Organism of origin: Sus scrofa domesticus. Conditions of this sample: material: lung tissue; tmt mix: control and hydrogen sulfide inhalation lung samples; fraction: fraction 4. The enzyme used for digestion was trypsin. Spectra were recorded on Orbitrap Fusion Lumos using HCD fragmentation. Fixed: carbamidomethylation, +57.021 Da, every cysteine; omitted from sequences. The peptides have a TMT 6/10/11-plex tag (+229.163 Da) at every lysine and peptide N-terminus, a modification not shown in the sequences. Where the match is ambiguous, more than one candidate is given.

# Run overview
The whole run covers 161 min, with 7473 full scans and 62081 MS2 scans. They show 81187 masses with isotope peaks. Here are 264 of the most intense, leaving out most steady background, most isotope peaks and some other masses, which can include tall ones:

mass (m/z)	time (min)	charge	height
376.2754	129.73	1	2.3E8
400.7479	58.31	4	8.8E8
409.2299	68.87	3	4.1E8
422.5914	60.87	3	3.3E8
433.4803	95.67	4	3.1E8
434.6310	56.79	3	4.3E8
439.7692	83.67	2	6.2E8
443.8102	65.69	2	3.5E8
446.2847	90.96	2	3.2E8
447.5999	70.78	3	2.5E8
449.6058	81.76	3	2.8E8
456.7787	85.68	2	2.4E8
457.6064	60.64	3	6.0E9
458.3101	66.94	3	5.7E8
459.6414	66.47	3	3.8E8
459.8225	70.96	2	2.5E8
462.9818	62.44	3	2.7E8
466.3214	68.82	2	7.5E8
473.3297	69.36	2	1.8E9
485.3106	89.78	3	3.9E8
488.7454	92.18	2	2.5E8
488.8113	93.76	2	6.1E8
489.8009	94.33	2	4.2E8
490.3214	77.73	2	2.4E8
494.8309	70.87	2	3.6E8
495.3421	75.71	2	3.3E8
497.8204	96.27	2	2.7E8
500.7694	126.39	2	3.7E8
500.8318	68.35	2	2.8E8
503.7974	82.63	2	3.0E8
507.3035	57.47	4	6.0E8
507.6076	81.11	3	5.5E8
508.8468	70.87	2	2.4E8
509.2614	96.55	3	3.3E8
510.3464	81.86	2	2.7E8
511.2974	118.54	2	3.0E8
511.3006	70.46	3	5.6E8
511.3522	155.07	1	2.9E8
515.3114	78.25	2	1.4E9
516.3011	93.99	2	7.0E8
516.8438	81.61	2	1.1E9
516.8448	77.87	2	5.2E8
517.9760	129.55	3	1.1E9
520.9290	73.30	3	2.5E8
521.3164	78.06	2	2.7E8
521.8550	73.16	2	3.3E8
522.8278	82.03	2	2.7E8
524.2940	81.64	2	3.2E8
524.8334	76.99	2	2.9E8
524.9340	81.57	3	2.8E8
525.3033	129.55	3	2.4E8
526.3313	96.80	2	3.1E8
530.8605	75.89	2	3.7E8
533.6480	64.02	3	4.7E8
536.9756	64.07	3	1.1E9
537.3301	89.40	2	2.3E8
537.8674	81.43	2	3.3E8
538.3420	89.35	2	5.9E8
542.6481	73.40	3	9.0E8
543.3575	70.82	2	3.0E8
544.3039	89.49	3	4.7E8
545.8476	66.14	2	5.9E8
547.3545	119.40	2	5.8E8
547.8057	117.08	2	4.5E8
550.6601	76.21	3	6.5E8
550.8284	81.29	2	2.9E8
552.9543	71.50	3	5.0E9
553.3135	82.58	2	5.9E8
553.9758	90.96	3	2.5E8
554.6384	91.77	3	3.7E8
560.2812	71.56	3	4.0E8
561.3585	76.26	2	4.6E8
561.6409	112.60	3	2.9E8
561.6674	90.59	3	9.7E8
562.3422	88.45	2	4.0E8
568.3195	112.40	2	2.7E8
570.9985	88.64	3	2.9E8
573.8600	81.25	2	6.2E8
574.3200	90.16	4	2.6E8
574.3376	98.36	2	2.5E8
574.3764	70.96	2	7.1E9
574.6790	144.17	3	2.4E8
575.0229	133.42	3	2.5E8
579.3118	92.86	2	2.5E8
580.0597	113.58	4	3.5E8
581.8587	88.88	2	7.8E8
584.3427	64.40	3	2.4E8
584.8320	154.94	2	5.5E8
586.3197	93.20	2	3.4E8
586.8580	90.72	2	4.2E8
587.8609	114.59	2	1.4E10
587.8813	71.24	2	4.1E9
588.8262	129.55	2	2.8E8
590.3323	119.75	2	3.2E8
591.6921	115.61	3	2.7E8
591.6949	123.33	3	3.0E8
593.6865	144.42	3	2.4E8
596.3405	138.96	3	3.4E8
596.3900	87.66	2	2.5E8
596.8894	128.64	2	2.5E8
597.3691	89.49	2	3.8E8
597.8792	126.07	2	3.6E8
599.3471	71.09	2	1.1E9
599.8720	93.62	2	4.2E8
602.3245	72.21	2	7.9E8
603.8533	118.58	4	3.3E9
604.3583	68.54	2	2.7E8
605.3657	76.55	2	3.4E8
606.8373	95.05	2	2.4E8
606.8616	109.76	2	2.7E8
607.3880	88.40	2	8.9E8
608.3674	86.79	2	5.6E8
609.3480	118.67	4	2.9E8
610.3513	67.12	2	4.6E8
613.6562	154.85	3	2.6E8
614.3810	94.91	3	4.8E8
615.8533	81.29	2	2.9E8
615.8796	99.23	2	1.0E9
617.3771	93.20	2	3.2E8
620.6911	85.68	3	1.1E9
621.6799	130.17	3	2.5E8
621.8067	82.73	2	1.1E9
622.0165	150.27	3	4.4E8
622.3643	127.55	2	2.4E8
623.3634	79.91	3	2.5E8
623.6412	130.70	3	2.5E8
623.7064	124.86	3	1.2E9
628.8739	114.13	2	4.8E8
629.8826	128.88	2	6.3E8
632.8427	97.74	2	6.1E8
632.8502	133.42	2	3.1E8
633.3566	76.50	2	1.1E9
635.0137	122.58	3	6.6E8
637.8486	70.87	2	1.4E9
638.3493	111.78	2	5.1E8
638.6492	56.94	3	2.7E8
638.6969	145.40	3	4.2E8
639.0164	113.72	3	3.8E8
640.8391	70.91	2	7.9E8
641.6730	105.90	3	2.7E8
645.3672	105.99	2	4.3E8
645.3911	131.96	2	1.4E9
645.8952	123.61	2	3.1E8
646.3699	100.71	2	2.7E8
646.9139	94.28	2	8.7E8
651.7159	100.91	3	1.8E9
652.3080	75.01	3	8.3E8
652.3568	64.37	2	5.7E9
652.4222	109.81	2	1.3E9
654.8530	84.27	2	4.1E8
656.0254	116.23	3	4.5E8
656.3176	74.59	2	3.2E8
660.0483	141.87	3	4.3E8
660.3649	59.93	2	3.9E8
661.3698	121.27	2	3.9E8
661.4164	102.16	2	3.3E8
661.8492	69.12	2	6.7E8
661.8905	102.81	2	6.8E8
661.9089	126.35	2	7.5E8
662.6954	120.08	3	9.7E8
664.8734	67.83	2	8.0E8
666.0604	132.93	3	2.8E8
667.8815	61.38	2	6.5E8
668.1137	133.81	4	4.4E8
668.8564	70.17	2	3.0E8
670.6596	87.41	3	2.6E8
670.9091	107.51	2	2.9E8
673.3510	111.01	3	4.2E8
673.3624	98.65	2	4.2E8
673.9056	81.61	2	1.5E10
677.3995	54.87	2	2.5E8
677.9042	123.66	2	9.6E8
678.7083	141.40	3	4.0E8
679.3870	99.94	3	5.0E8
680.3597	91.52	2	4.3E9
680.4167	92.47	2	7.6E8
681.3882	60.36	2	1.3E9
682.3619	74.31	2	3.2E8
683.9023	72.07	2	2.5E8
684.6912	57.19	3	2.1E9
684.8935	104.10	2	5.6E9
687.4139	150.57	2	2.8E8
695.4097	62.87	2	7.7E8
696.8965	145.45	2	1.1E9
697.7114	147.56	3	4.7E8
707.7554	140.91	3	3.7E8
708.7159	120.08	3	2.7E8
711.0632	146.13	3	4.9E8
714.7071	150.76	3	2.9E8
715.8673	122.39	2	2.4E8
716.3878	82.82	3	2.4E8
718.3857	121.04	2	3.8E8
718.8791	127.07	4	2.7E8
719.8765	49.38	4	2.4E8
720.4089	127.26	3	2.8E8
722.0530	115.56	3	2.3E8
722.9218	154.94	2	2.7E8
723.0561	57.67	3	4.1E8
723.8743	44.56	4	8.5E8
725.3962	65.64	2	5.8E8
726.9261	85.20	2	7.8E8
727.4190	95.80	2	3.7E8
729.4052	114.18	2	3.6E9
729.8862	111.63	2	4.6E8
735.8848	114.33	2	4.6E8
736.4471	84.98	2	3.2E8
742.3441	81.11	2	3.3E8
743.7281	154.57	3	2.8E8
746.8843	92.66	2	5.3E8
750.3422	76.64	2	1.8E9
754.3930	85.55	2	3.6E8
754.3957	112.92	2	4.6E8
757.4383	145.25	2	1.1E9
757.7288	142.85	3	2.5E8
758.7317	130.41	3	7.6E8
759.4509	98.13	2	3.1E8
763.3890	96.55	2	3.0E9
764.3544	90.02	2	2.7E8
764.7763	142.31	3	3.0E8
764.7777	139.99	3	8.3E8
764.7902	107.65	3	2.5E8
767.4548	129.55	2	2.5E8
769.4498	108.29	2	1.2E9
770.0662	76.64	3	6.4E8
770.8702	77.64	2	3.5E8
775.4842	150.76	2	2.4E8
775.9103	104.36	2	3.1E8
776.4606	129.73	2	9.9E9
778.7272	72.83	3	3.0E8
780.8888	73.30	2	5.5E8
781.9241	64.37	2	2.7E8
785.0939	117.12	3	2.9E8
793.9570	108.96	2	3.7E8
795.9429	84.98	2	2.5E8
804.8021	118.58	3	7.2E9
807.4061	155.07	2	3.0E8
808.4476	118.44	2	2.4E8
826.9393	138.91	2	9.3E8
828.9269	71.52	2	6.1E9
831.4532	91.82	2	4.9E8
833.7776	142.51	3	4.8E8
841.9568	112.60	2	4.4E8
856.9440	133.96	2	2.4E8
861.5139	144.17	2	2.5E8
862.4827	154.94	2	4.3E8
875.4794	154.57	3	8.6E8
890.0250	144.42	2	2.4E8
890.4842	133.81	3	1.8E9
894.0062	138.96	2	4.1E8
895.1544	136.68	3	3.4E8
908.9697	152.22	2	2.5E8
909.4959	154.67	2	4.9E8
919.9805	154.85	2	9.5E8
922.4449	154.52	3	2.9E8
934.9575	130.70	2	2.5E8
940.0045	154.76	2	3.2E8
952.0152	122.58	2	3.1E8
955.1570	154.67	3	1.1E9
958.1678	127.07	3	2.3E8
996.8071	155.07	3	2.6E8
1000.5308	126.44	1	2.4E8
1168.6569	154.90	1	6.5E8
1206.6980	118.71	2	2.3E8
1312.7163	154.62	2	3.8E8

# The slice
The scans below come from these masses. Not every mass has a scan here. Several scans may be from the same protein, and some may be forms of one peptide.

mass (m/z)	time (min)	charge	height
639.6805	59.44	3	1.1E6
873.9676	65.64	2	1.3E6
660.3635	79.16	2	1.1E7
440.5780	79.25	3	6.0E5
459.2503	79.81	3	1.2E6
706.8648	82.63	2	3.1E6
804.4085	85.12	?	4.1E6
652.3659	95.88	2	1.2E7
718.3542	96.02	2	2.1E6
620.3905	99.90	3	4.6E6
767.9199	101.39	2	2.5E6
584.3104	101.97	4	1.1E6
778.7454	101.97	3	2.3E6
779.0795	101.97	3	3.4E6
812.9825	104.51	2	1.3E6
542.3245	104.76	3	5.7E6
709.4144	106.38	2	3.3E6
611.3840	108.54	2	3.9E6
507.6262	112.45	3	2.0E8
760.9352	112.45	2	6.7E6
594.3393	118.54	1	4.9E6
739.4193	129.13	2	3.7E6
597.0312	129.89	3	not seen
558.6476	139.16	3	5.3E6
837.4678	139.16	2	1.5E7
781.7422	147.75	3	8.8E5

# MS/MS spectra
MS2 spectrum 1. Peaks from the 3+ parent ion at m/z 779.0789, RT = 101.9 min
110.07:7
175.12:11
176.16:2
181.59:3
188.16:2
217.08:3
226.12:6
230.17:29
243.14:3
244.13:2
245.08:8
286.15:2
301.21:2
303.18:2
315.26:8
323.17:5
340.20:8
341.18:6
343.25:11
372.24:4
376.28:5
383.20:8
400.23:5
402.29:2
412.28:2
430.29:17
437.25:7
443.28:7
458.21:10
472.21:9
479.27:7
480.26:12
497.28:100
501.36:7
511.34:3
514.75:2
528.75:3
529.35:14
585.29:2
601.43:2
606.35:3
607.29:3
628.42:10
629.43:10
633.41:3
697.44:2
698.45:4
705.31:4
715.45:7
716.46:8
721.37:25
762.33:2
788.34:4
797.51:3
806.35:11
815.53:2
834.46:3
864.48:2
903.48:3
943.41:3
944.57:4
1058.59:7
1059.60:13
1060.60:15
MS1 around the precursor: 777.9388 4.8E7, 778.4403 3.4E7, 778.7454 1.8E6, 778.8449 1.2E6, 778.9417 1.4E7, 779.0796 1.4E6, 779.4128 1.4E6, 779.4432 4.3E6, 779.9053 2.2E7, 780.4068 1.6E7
Best hit: EEGCTHIIVTTACGSLK picked at isotope +1
Assignment confidence: probable
Source protein: S-methyl-5'-thioadenosine phosphorylase (MTAP, A0A8D1JYN7)
Interpreted peaks: immonium H at 110.07, intact tag at 230.17, y1+ at 376.28, b6++ at 472.21, b7++ at 528.75, b8++ at 585.29, y4+ at 633.41, b4+ at 705.31, b5-H2O+ at 788.34, b5+ at 806.35, y6+ at 864.48, b6+ at 943.41

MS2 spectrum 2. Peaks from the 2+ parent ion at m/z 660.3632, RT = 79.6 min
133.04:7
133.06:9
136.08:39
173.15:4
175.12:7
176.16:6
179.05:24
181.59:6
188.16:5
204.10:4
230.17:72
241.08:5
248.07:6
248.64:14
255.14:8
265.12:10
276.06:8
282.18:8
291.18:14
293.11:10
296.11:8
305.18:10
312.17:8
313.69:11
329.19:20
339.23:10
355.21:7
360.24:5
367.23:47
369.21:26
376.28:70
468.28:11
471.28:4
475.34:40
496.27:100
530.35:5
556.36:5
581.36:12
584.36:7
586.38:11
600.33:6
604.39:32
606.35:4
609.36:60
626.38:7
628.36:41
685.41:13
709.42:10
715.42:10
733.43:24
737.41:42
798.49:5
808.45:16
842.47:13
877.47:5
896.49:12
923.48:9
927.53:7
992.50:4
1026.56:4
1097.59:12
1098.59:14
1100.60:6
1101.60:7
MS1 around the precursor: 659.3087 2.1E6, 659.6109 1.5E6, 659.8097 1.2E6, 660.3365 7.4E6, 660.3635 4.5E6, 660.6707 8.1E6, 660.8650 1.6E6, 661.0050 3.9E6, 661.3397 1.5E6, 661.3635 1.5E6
Best hit: GTM[Oxidation]ITIEGPR
Assignment confidence: uncertain
Source protein: S-methyl-5'-thioadenosine phosphorylase (MTAP, A0A8D1JYN7), if the peptide is right
Interpreted peaks: y1+ at 175.12, intact tag at 230.17, y2-NH3+ at 255.14, y3-NH3+ at 312.17, y3+ at 329.19, a2+ at 360.24, b3-CH4SO+ at 471.28, b4-CH4SO+ at 584.36, precursor-CH4SO++ at 628.36, b5-CH4SO+ at 685.41, b6-CH4SO+ at 798.49, b7-CH4SO+ at 927.53

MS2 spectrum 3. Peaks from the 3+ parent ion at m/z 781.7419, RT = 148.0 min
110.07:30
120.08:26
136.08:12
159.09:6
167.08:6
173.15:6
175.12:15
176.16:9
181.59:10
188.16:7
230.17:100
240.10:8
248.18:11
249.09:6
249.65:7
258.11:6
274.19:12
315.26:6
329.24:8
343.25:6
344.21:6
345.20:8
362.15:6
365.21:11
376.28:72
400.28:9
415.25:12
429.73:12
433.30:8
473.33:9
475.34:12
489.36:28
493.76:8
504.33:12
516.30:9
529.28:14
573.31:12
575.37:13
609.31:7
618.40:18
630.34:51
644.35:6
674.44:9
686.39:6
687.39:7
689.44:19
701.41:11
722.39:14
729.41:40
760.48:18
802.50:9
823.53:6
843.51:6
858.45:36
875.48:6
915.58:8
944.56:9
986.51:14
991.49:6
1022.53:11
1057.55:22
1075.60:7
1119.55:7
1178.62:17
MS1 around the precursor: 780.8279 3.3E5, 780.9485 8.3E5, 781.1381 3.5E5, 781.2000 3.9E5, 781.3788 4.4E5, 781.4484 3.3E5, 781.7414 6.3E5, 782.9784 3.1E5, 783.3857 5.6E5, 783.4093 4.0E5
Best hit: NATNVEQAFMTM[Oxidation]AAEIK
Assignment confidence: uncertain
Lower-ranked matches: NATNVEQAFM[Oxidation]TMAAEIK, uncertain
Too few site-determining ions to place the modification firmly.
Source protein: Ras-related protein Rab-1B (RAB1B, Q06AU7)
Interpreted peaks for the leading candidate: immonium F at 120.08, intact tag at 230.17, internal EQ-H2O at 240.10, internal TM[Oxidation] at 249.09, internal EQ at 258.11, b1+ at 344.21, y1+ at 376.28, b2+ at 415.25, y2+ at 489.36, b3+ at 516.30, y3+ at 618.40, b4+ at 630.34, y4+ at 689.44, a5+ at 701.41, b5+ at 729.41, y5+ at 760.48, y6-CH4SO+ at 843.51, b6+ at 858.45, y7-CH4SO+ at 944.56, b7+ at 986.51, y16-H2O++ at 991.49, b8+ at 1057.55, y8-CH4SO+ at 1075.60

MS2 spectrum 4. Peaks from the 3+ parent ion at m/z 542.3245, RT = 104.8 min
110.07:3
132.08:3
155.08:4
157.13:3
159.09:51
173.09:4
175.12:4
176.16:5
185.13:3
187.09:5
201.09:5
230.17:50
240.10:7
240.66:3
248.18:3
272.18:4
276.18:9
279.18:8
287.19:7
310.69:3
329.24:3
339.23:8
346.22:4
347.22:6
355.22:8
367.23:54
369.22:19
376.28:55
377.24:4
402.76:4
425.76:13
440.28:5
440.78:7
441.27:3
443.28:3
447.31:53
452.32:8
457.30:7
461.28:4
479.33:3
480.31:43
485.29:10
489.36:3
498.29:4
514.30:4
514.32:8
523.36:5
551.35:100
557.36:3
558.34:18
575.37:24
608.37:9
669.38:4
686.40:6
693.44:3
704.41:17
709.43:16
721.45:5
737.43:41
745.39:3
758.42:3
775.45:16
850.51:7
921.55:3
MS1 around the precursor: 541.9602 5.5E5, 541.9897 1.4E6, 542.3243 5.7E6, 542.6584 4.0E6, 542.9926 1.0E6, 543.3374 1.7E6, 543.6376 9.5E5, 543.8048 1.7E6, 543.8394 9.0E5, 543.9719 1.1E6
Best hit: HIAWLAEQAK
Assignment confidence: secure
Source protein: Beta-2-syntrophin (A0A8D1PL56)
Interpreted peaks: immonium H at 110.07, internal IA-CO at 157.13, immonium W at 159.09, internal AE-CO at 173.09, internal IA at 185.13, internal AE at 201.09, intact tag at 230.17, b2++ at 240.66, b3++ at 276.18, a1+ at 339.23, b1+ at 367.23, b4++ at 369.22, y1+ at 376.28, b5++ at 425.76, y2+ at 447.31, a2+ at 452.32, b6++ at 461.28, b2+ at 480.31, a3+ at 523.36, b3+ at 551.35, y3-H2O+ at 557.36, y3-NH3+ at 558.34, y3+ at 575.37, y4-H2O+ at 686.40, y4+ at 704.41, a4+ at 709.43, b4+ at 737.43, y5-NH3+ at 758.42, y5+ at 775.45, b5+ at 850.51, b6+ at 921.55

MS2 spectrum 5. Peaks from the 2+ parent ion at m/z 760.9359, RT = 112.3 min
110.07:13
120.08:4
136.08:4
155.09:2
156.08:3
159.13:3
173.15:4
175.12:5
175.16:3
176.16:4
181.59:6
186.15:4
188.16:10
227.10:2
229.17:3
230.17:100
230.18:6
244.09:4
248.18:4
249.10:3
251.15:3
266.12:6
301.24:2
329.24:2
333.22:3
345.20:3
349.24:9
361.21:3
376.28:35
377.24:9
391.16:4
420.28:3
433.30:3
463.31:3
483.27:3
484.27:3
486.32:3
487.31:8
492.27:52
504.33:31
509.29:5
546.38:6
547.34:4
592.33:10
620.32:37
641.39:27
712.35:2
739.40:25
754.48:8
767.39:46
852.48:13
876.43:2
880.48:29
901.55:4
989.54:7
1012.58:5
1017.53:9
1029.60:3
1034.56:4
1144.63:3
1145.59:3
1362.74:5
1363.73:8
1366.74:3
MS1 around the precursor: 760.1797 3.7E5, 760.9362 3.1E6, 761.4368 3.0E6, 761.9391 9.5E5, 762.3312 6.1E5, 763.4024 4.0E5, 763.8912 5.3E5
Best hit: FDQFLHQK
Assignment confidence: secure
Source protein: Receptor expression-enhancing protein (A0A4X1U2A9)
Interpreted peaks: immonium H at 110.07, immonium F at 120.08, intact tag at 230.17, internal DQ at 244.09, internal LH at 251.15, internal HQ at 266.12, a1+ at 349.24, y1+ at 376.28, b1+ at 377.24, internal DQF at 391.16, y2-H2O+ at 486.32, y2-NH3+ at 487.31, b2+ at 492.27, y2+ at 504.33, a3+ at 592.33, b3+ at 620.32, y3+ at 641.39, a4+ at 739.40, y4+ at 754.48, b4+ at 767.39, a5+ at 852.48, b5+ at 880.48, y5+ at 901.55, a6+ at 989.54, y6-NH3+ at 1012.58, b6+ at 1017.53, y6+ at 1029.60, y7+ at 1144.63, b7+ at 1145.59

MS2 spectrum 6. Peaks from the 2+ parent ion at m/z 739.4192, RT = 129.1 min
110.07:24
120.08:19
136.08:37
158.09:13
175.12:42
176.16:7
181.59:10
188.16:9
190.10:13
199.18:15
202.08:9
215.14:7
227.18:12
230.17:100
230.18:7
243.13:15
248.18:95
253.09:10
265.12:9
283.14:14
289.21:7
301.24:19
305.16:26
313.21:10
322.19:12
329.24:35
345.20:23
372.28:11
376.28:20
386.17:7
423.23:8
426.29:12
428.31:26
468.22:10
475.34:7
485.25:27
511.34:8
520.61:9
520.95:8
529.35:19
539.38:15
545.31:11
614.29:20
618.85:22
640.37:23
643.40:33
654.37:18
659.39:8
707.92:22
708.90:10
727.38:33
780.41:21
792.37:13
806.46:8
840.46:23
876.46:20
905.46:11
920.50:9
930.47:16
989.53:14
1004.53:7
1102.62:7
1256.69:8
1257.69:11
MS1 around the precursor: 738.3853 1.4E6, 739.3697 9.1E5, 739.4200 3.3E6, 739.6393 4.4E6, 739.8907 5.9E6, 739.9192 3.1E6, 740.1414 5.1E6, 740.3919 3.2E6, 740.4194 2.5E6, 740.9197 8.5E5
Best hit: DISIEEWK
Assignment confidence: probable
Source protein: Cip1-interacting zinc finger protein isoform X12 (A0A480YQP9)
Interpreted peaks: intact tag at 230.17, b1+ at 345.20, y1+ at 376.28, b3+ at 545.31, b4-H2O+ at 640.37

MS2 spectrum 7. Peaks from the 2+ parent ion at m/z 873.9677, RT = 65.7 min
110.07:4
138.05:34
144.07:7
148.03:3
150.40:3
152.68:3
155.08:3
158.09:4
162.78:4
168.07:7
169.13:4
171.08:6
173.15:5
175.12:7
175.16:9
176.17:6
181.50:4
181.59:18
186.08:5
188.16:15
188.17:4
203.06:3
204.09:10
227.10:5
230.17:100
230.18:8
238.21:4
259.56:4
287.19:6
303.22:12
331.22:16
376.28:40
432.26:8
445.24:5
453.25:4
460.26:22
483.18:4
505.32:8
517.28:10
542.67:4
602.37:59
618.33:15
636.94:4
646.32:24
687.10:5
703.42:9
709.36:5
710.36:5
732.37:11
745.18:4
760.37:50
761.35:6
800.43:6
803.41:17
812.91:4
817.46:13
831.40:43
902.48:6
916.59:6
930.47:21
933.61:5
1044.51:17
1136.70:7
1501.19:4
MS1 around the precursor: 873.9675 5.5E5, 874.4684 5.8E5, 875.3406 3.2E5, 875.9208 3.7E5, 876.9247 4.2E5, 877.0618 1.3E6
Best hit: none found

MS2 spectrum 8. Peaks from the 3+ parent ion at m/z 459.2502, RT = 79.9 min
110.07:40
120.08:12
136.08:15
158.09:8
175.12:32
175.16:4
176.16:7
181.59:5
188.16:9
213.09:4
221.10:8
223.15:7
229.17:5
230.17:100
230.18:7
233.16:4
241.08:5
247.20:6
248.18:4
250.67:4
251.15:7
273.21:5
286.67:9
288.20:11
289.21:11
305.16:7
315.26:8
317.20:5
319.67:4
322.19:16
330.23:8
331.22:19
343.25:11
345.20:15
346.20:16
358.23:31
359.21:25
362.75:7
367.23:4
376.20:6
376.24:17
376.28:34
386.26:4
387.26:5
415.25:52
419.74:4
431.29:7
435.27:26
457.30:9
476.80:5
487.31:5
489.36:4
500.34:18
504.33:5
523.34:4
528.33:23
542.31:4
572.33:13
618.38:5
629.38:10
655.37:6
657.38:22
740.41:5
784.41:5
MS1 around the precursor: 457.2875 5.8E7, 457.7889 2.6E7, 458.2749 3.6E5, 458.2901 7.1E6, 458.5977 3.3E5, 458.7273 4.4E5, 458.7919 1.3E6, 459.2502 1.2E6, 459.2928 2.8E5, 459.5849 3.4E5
Best hit: QGIEM[Oxidation]HLFR
Assignment confidence: secure
Source protein: Beta-2-syntrophin (A0A8D1PL56)
Interpreted peaks: immonium H at 110.07, immonium F at 120.08, y1-NH3+ at 158.09, y1+ at 175.12, internal HL-CO at 223.15, intact tag at 230.17, internal HL at 251.15, y4++ at 286.67, y2-NH3+ at 305.16, y2+ at 322.19, a1+ at 330.23, b1+ at 358.23, a2+ at 387.26, b2+ at 415.25, y3+ at 435.27, a3+ at 500.34, b3+ at 528.33, y4+ at 572.33, a4+ at 629.38, y5-CH4SO+ at 655.37, b4+ at 657.38, b5-CH4SO+ at 740.41, y6-CH4SO+ at 784.41

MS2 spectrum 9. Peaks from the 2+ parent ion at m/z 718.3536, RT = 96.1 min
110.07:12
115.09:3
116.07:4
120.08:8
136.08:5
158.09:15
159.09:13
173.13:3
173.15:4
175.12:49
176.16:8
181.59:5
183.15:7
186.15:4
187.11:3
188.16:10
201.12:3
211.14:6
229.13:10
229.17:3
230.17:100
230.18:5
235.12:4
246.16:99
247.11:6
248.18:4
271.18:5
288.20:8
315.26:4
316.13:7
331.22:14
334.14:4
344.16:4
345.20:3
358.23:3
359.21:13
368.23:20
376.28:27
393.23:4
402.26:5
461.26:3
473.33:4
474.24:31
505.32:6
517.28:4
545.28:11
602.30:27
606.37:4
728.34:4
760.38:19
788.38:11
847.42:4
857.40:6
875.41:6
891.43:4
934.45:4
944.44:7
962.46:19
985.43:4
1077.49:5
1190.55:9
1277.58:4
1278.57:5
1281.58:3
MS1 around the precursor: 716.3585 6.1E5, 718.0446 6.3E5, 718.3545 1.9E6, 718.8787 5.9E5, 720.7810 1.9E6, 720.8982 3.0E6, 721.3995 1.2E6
Best hit: EDAGWSSLDAR
Assignment confidence: secure
Source protein: non-specific serine/threonine protein kinase (KSR1, A0A8D1Z9U7)
Interpreted peaks: y1-NH3+ at 158.09, immonium W at 159.09, internal SL-CO at 173.13, y1+ at 175.12, internal SL at 201.12, y2-NH3+ at 229.13, intact tag at 230.17, y2+ at 246.16, a1+ at 331.22, y3-NH3+ at 344.16, b1+ at 359.21, b2+ at 474.24, a3+ at 517.28, b3+ at 545.28, b4+ at 602.30, a5+ at 760.38, b5+ at 788.38, a6+ at 847.42, b6-H2O+ at 857.40, b6+ at 875.41, y8+ at 891.43, b7-H2O+ at 944.44, y9+ at 962.46, y10+ at 1077.49, b9+ at 1190.55

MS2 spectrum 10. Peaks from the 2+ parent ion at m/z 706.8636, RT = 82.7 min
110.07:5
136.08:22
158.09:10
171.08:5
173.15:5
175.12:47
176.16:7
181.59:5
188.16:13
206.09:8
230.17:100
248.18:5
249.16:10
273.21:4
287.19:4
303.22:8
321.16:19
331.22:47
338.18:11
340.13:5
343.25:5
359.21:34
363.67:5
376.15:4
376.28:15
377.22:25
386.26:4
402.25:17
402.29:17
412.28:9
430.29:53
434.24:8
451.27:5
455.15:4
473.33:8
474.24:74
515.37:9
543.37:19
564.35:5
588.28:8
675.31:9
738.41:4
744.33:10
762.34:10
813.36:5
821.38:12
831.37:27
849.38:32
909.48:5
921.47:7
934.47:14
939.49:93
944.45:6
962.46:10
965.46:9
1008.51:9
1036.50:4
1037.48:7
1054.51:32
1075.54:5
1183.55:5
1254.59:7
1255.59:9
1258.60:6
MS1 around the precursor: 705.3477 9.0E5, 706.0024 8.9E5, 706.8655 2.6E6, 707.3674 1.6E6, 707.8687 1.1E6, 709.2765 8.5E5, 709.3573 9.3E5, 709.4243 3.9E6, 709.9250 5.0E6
Best hit: EN[Deamidated]GGSSSILYR
Assignment confidence: secure
Source protein: Beta-2-syntrophin (A0A8D1PL56)
Interpreted peaks: immonium Y at 136.08, y1-NH3+ at 158.09, y1+ at 175.12, intact tag at 230.17, y2-NH3+ at 321.16, a1+ at 331.22, y2+ at 338.18, b1+ at 359.21, y3-NH3+ at 434.24, y3+ at 451.27, b2+ at 474.24, y4+ at 564.35, b4+ at 588.28, b5+ at 675.31, y6+ at 738.41, b6-H2O+ at 744.33, b6+ at 762.34, a7+ at 821.38, b7-H2O+ at 831.37, b7+ at 849.38, y9-H2O+ at 921.47, a8+ at 934.47, y9+ at 939.49, b8-H2O+ at 944.45, b8+ at 962.46, y10-H2O+ at 1036.50, y10-NH3+ at 1037.48, y10+ at 1054.51, b9+ at 1075.54

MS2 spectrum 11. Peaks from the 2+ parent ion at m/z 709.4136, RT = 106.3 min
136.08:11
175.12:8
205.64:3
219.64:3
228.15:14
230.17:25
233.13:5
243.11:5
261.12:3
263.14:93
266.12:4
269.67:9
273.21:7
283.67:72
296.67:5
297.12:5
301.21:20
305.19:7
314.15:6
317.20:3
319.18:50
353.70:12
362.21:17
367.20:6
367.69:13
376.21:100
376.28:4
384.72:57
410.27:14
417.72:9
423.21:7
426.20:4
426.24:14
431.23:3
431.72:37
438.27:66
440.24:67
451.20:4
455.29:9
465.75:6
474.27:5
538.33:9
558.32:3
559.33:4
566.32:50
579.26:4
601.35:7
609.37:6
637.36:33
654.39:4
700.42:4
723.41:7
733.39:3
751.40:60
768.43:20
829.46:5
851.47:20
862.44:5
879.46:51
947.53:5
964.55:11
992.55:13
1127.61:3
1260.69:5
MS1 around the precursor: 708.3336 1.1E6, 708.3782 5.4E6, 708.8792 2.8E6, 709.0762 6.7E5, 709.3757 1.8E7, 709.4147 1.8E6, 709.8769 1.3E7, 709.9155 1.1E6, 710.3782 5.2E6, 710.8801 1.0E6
Best hit: SLGNVETLTVR
Assignment confidence: probable
Source protein: Toll-like receptor 2 (TLR2, A0A8D1QFI9)
Interpreted peaks: y1+ at 175.12, intact tag at 230.17, b1+ at 317.20, b4+ at 601.35, b5+ at 700.42, b6+ at 829.46, b9-NH3+ at 1127.61

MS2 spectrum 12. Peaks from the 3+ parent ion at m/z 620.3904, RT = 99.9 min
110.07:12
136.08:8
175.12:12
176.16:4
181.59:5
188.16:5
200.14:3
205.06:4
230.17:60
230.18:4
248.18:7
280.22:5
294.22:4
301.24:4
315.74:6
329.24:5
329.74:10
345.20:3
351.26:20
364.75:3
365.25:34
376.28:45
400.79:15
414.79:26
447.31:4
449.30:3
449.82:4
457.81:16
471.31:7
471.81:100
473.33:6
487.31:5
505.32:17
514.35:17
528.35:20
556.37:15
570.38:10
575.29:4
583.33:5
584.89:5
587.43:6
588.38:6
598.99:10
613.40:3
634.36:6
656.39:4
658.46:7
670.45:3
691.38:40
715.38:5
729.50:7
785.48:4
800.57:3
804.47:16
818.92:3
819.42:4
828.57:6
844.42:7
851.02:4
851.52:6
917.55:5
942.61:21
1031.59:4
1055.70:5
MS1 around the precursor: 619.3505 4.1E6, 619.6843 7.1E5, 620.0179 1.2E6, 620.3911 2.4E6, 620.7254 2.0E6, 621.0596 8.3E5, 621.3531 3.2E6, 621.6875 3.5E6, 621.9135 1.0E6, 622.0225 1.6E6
Best hit: KAAVNLLGEEK
Assignment confidence: secure
Source protein: Receptor expression-enhancing protein (A0A4X1U2A9)
Interpreted peaks: intact tag at 230.17, b1++ at 294.22, b2++ at 329.74, b3++ at 365.25, y1+ at 376.28, b4++ at 414.79, b5++ at 471.81, y2-H2O+ at 487.31, y2+ at 505.32, b6++ at 528.35, b7++ at 584.89, b1+ at 587.43, b8++ at 613.40, y3+ at 634.36, b2+ at 658.46, y4+ at 691.38, b3+ at 729.50, a4+ at 800.57, y5+ at 804.47, b4+ at 828.57, y6+ at 917.55, b5+ at 942.61, y7+ at 1031.59, b6+ at 1055.70

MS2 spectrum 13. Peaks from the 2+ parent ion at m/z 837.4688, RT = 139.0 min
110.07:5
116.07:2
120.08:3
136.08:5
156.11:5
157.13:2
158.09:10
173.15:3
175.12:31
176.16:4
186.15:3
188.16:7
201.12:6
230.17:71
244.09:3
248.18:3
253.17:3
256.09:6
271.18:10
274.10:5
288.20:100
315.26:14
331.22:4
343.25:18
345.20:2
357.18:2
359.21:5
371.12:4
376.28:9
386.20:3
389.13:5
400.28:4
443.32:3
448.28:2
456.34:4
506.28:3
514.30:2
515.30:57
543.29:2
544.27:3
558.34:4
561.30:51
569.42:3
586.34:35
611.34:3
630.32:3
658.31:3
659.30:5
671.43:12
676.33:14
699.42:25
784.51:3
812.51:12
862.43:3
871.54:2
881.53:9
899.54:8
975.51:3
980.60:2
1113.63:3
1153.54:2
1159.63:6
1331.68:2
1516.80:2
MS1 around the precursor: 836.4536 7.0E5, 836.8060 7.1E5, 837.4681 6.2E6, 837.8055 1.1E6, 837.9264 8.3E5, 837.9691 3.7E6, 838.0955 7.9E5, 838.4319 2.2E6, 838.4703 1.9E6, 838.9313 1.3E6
Best hit: LGDAILSVN[Deamidated]GTDLR
Assignment confidence: secure
Source protein: Beta-2-syntrophin (A0A8D1PL56)
Interpreted peaks: y1-NH3+ at 158.09, y1+ at 175.12, internal LS at 201.12, intact tag at 230.17, internal GDA at 244.09, internal N[Deamidated]GT-H2O at 256.09, y2-NH3+ at 271.18, internal N[Deamidated]GT at 274.10, y2+ at 288.20, a1+ at 315.26, b1+ at 343.25, internal GDAI at 357.18, y3-NH3+ at 386.20, internal N[Deamidated]GTD at 389.13, b2+ at 400.28, b3+ at 515.30, y5-H2O+ at 543.29, y5-NH3+ at 544.27, a4+ at 558.34, y5+ at 561.30, b4+ at 586.34, y6-H2O+ at 658.31, y6-NH3+ at 659.30, a5+ at 671.43, y6+ at 676.33, b5+ at 699.42, a6+ at 784.51, b6+ at 812.51, y8+ at 862.43, a7+ at 871.54, b7-H2O+ at 881.53, b7+ at 899.54, y9+ at 975.51, b8-H2O+ at 980.60, b9+ at 1113.63, y11+ at 1159.63, y13+ at 1331.68

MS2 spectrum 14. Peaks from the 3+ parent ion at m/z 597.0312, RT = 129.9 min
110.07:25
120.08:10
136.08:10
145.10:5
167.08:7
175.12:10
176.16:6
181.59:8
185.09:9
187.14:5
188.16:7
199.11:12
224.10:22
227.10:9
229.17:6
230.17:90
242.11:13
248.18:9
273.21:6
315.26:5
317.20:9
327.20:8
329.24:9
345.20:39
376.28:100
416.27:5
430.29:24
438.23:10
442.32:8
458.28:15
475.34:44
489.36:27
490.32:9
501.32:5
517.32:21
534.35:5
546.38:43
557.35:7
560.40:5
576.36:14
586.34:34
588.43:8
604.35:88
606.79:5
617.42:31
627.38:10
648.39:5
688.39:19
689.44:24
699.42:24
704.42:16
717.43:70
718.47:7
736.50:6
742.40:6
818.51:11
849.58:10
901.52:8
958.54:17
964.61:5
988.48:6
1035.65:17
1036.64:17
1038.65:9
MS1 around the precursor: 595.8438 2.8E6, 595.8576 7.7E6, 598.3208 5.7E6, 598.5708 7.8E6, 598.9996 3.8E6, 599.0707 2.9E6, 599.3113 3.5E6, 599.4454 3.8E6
Best hit: SLSSIPSGLTAAVK
Assignment confidence: secure
Source protein: Toll-like receptor 2 (TLR2, A0A8D1QFI9)
Interpreted peaks: internal PS-H2O at 167.08, internal PS at 185.09, internal PSG-H2O at 224.10, intact tag at 230.17, internal PSG at 242.11, b1+ at 317.20, y1+ at 376.28, b2+ at 430.29, y2+ at 475.34, b3+ at 517.32, y3+ at 546.38, a4+ at 576.36, b4-H2O+ at 586.34, b4+ at 604.35, y4+ at 617.42, a5+ at 689.44, b5-H2O+ at 699.42, b5+ at 717.43, y5+ at 718.47, b7+ at 901.52, b8+ at 958.54

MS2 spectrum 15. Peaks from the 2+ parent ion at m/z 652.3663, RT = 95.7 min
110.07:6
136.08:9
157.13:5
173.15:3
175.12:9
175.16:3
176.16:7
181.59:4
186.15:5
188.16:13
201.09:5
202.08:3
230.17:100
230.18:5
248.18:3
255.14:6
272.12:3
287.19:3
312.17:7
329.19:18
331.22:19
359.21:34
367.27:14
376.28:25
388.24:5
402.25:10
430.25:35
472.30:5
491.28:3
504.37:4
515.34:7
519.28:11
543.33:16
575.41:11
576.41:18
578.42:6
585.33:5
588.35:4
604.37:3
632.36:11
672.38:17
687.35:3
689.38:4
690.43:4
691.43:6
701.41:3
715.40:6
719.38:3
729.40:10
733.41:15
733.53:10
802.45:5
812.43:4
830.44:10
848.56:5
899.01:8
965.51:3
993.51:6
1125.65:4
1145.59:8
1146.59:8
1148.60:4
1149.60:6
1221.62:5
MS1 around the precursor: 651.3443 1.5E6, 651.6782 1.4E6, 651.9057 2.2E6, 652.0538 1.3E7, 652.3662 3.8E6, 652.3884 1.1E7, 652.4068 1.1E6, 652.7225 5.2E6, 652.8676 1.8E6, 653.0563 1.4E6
Best hit: GTMITIEGPR
Assignment confidence: secure
Source protein: S-methyl-5'-thioadenosine phosphorylase (MTAP, A0A8D1JYN7)
Interpreted peaks: y1+ at 175.12, intact tag at 230.17, y2-NH3+ at 255.14, b1+ at 287.19, y3-NH3+ at 312.17, y3+ at 329.19, b2+ at 388.24, a3+ at 491.28, b3+ at 519.28, a4+ at 604.37, b4+ at 632.36, b5-H2O+ at 715.40, b5+ at 733.41
Further peaks fit a co-eluting peptide: EAIEGTYIDKK (3+), giving y1+ at 376.28, b2+ at 430.25, b3+ at 543.33, b4+ at 672.38, b5+ at 729.40, y2+ at 733.53, b6+ at 830.44, y3+ at 848.56, b7+ at 993.51, b9+ at 1221.62

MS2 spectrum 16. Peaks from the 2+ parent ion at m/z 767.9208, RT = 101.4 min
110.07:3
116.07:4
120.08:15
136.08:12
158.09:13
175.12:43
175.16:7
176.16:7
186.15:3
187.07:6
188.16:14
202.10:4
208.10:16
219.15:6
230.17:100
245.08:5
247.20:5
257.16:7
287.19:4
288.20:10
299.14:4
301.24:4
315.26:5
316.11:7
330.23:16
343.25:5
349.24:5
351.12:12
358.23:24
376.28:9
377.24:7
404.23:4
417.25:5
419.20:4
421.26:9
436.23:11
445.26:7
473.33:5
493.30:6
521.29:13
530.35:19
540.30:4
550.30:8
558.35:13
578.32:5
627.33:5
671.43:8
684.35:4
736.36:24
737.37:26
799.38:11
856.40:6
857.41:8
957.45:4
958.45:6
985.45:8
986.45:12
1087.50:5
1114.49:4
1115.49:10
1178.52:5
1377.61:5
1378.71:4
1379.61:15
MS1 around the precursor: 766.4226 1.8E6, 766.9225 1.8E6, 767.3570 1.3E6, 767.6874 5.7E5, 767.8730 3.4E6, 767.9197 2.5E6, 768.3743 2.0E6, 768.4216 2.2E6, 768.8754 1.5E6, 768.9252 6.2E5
Best hit: FYSAYGSGPK
Assignment confidence: favoured
Source protein: Small ribosomal subunit protein mS23 (A0A8D0PQY7), if the peptide is right
Interpreted peaks: immonium F at 120.08, immonium Y at 136.08, intact tag at 230.17, a1+ at 349.24, y1+ at 376.28, b1+ at 377.24, y2+ at 473.33, y3+ at 530.35, b2+ at 540.30, b3+ at 627.33

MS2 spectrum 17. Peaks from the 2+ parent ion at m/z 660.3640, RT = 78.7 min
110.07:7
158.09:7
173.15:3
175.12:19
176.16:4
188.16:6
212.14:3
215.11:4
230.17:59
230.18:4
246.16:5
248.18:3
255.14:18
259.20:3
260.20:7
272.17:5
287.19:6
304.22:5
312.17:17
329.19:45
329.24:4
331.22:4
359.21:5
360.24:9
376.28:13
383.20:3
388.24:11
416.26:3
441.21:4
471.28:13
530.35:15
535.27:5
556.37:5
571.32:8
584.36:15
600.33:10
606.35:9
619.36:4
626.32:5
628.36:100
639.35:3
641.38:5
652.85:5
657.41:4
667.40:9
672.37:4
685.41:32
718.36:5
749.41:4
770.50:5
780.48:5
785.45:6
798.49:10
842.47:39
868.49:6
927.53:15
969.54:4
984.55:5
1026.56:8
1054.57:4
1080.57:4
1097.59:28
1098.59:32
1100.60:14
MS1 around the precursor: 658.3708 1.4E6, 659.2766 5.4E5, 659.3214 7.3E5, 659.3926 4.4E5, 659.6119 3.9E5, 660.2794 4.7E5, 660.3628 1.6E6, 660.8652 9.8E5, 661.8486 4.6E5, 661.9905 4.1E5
Against scan 15, this peptide measures about 16.00 Da heavier. Recurring here: scan 15's b1+, b2+, y1+ and y3+. Moved by the same mass: scan 15's b3+ to 535.27, b5+ to 749.41.
Best hit: GTM[Oxidation]ITIEGPR
Assignment confidence: secure
Source protein: S-methyl-5'-thioadenosine phosphorylase (MTAP, A0A8D1JYN7)
Interpreted peaks: y1-NH3+ at 158.09, y1+ at 175.12, intact tag at 230.17, y2-NH3+ at 255.14, a1+ at 259.20, y2+ at 272.17, b1+ at 287.19, y3-NH3+ at 312.17, y3+ at 329.19, a2+ at 360.24, b2+ at 388.24, y4-NH3+ at 441.21, b3-CH4SO+ at 471.28, b3+ at 535.27, y5+ at 571.32, b4-CH4SO+ at 584.36, precursor-CH4SO++ at 628.36, y6+ at 672.37, b5-CH4SO+ at 685.41, b5+ at 749.41, y7+ at 785.45, b6-CH4SO+ at 798.49, y8-CH4SO+ at 868.49, b7-CH4SO+ at 927.53, y9-CH4SO+ at 969.54, b8-CH4SO+ at 984.55

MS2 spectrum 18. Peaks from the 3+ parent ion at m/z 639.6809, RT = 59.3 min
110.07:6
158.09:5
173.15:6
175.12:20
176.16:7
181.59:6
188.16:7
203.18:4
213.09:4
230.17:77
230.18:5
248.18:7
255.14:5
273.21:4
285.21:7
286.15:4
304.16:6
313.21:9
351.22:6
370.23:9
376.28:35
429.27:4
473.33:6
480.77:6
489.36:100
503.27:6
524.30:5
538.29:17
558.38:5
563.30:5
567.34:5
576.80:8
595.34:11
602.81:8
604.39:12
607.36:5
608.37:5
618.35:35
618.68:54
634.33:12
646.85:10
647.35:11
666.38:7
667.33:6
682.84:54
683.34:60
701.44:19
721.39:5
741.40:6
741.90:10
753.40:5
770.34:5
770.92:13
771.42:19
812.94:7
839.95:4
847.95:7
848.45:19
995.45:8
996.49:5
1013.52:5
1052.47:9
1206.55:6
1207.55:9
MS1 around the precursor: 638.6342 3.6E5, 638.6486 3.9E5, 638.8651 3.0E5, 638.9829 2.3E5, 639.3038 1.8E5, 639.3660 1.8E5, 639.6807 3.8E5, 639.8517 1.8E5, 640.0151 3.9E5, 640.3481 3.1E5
Best hit: M[Oxidation]GPGAASGGERPN[Deamidated]LK
Assignment confidence: favoured
Source protein: Ras-related protein Rab-1B (RAB1B, Q06AU7), if the peptide is right
Interpreted peaks: intact tag at 230.17, y4++ at 351.22, b2-CH4SO+ at 370.23, y1+ at 376.28, y5++ at 429.27, y2+ at 489.36, b4-CH4SO+ at 524.30, b5-CH4SO+ at 595.34, y3+ at 604.39, precursor-CH4SO+++ at 618.35, precursor-CH4SO+++ iso1 at 618.68, b6-CH4SO+ at 666.38, y4+ at 701.44, b7-CH4SO+ at 753.40, y14++ at 770.92, y14++ iso1 at 771.42, b10-CH4SO+ at 996.49

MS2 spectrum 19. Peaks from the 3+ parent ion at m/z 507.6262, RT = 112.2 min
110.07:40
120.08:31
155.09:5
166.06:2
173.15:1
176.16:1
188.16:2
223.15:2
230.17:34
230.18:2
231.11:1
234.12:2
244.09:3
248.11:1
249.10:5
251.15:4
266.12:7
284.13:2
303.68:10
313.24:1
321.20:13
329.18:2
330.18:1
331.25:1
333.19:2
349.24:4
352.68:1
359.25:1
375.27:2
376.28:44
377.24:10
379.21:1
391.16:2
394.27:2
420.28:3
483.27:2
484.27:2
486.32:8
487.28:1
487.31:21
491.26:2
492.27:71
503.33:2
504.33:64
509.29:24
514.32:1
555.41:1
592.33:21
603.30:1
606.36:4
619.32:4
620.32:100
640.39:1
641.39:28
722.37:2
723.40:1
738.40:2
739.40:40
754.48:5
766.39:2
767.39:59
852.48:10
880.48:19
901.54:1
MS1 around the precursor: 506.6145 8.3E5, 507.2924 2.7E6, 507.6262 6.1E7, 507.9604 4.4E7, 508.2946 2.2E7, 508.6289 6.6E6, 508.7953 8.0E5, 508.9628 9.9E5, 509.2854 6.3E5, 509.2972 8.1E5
The same neutral mass as scan 5, at another charge and at about the same time. The peaks in common include that scan's b3+, b4+, b5+, y1+, y2+, y3+, y4+ and y5+.
Best hit: FDQFLHQK
Assignment confidence: secure
Source protein: Receptor expression-enhancing protein (A0A4X1U2A9)
Interpreted peaks: immonium H at 110.07, immonium F at 120.08, internal LH-CO at 223.15, intact tag at 230.17, internal DQ at 244.09, internal LH at 251.15, internal HQ at 266.12, y3++ at 321.20, a1+ at 349.24, y1-NH3+ at 359.25, y1+ at 376.28, b1+ at 377.24, internal LHQ at 379.21, internal DQF at 391.16, y2-H2O+ at 486.32, y2-NH3+ at 487.31, b2+ at 492.27, y2+ at 504.33, a3+ at 592.33, b3-NH3+ at 603.30, b3+ at 620.32, y3+ at 641.39, a4+ at 739.40, y4+ at 754.48, b4+ at 767.39, a5+ at 852.48, b5+ at 880.48, y5+ at 901.54

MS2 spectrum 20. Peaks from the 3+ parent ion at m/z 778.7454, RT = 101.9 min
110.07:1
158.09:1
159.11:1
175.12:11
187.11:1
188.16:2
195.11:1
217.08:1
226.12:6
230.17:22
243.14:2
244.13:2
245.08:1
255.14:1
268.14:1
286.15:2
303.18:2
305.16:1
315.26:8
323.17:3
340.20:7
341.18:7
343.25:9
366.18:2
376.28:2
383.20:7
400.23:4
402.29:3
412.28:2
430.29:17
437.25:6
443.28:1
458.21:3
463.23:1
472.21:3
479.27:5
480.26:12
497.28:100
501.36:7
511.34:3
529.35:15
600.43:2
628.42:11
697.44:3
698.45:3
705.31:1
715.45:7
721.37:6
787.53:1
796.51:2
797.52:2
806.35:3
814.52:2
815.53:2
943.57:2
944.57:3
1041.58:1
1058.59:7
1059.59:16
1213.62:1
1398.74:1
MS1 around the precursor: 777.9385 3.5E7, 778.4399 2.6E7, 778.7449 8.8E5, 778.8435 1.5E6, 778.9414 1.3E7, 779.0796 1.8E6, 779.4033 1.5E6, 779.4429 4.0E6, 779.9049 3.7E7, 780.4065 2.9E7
Best hit: EEGCTHIIVTTACGSLK
Assignment confidence: probable
Source protein: S-methyl-5'-thioadenosine phosphorylase (MTAP, A0A8D1JYN7)
Interpreted peaks: immonium H at 110.07, intact tag at 230.17, y1+ at 376.28, b6++ at 472.21, b4+ at 705.31, b5+ at 806.35
Further peaks fit a co-eluting peptide: LSVVSVEDPPQR (2+), giving y1+ at 175.12, y2+ at 303.18, y3+ at 400.23, b2+ at 430.29, y4+ at 497.28, b3+ at 529.35, b4+ at 628.42, b5+ at 715.45, b6+ at 814.52, b7+ at 943.57, b8+ at 1058.59

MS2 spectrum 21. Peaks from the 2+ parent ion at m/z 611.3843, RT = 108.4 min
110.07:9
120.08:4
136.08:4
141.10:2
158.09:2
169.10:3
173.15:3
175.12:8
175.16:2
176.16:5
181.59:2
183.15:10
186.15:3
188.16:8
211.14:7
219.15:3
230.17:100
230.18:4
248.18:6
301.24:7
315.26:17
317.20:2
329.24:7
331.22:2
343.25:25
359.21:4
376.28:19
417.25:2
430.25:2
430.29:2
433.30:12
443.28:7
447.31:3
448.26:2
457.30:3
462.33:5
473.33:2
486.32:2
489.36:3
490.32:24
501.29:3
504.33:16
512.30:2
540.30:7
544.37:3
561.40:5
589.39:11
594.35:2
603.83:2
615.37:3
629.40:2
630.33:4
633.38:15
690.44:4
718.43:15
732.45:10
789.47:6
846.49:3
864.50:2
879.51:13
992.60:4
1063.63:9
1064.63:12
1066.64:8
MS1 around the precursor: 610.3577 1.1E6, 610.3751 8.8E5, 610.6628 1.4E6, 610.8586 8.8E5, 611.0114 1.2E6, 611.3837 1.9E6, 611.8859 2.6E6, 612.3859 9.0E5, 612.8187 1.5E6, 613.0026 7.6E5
Best hit: LFVEAGK
Assignment confidence: secure
Source protein: Small ribosomal subunit protein mS23 (A0A8D0PQY7)
Interpreted peaks: immonium F at 120.08, intact tag at 230.17, a1+ at 315.26, b1+ at 343.25, y1+ at 376.28, y2+ at 433.30, a2+ at 462.33, y3-H2O+ at 486.32, b2+ at 490.32, y3+ at 504.33, a3+ at 561.40, b3+ at 589.39, y4-H2O+ at 615.37, y4+ at 633.38, a4+ at 690.44, b4+ at 718.43, y5+ at 732.45, b5+ at 789.47, b6+ at 846.49, y6+ at 879.51

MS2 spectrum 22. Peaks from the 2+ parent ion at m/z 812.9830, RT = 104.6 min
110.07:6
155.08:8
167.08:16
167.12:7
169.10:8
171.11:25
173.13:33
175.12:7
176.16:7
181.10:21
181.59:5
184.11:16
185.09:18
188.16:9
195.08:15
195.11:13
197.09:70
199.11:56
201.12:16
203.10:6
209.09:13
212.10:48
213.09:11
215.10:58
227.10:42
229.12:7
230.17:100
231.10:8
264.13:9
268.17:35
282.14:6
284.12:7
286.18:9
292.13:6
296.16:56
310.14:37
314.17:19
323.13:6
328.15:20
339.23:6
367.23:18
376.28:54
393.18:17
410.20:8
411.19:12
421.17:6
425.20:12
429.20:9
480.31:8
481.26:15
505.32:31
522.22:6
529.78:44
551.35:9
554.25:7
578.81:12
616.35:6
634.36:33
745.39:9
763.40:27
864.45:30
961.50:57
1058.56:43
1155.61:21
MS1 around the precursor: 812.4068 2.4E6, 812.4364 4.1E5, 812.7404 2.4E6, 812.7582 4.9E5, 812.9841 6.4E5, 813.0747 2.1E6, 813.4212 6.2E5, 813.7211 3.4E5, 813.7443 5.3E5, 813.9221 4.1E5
Same neutral mass as scan 4, at another charge and at about the same time. Shared peaks include scan 4's b1+, b2+, b3+ and y1+.
Best hit: HIAWLAEQAK
Assignment confidence: probable
Source protein: Beta-2-syntrophin (A0A8D1PL56)
Interpreted peaks: immonium H at 110.07, intact tag at 230.17, a1+ at 339.23, b1+ at 367.23, y1+ at 376.28, b2+ at 480.31, b3+ at 551.35, b9-H2O++ at 616.35

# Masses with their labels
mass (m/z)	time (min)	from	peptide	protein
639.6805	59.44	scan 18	M[Oxidation]GPGAASGGERPN[Deamidated]LK (uncertain)	RAB1B, if the peptide is right
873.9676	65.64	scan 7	unassigned	-
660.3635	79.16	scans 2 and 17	GTM[Oxidation]ITIEGPR	MTAP
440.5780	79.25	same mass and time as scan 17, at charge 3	GTM[Oxidation]ITIEGPR	MTAP
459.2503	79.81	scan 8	QGIEM[Oxidation]HLFR	Beta-2-syntrophin (A0A8D1PL56)
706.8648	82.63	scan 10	EN[Deamidated]GGSSSILYR	Beta-2-syntrophin (A0A8D1PL56)
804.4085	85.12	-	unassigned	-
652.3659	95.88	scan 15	GTMITIEGPR	MTAP
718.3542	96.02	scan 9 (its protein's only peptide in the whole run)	EDAGWSSLDAR	KSR1 (rests on one peptide)
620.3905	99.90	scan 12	KAAVNLLGEEK	Receptor expression-enhancing protein (A0A4X1U2A9)
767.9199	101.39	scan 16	FYSAYGSGPK (uncertain)	Small ribosomal subunit protein mS23 (A0A8D0PQY7), if the peptide is right
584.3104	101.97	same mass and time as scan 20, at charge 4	EEGCTHIIVTTACGSLK	MTAP
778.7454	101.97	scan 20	EEGCTHIIVTTACGSLK	MTAP
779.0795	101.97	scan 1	EEGCTHIIVTTACGSLK picked at isotope +1	MTAP
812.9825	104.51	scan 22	HIAWLAEQAK	Beta-2-syntrophin (A0A8D1PL56)
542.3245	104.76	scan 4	HIAWLAEQAK	Beta-2-syntrophin (A0A8D1PL56)
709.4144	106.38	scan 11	SLGNVETLTVR	TLR2
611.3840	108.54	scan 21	LFVEAGK	Small ribosomal subunit protein mS23 (A0A8D0PQY7)
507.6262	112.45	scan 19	FDQFLHQK	Receptor expression-enhancing protein (A0A4X1U2A9)
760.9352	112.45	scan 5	FDQFLHQK	Receptor expression-enhancing protein (A0A4X1U2A9)
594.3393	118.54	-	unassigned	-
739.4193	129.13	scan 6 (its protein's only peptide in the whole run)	DISIEEWK	Cip1-interacting zinc finger protein isoform X12 (A0A480YQP9) (rests on one peptide)
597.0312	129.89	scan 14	SLSSIPSGLTAAVK	TLR2
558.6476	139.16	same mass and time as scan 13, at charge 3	LGDAILSVN[Deamidated]GTDLR	Beta-2-syntrophin (A0A8D1PL56)
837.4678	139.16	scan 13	LGDAILSVN[Deamidated]GTDLR	Beta-2-syntrophin (A0A8D1PL56)
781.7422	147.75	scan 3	NATNVEQAFMTM[Oxidation]AAEIK (site uncertain)	RAB1B

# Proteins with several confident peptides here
- Scans 1, 15, 17 and 20: 2 peptides of S-methyl-5'-thioadenosine phosphorylase (MTAP, A0A8D1JYN7). These scans cover residues 164-180 and 248-257 of its 364 residues. Scan 2 may belong here too.
- Scans 4, 8, 10, 13 and 22: 4 peptides of Beta-2-syntrophin (A0A8D1PL56). These scans cover residues 187-200, 356-365, 438-446 and 500-510 of its 568 residues.
- Scans 5, 12 and 19: 2 peptides of Receptor expression-enhancing protein (A0A4X1U2A9). These scans cover residues 9-16 and 176-186 of its 189 residues.
- Scans 11 and 14: 2 peptides of Toll-like receptor 2 (TLR2, A0A8D1QFI9). These scans cover residues 43-56 and 306-316 of its 785 residues.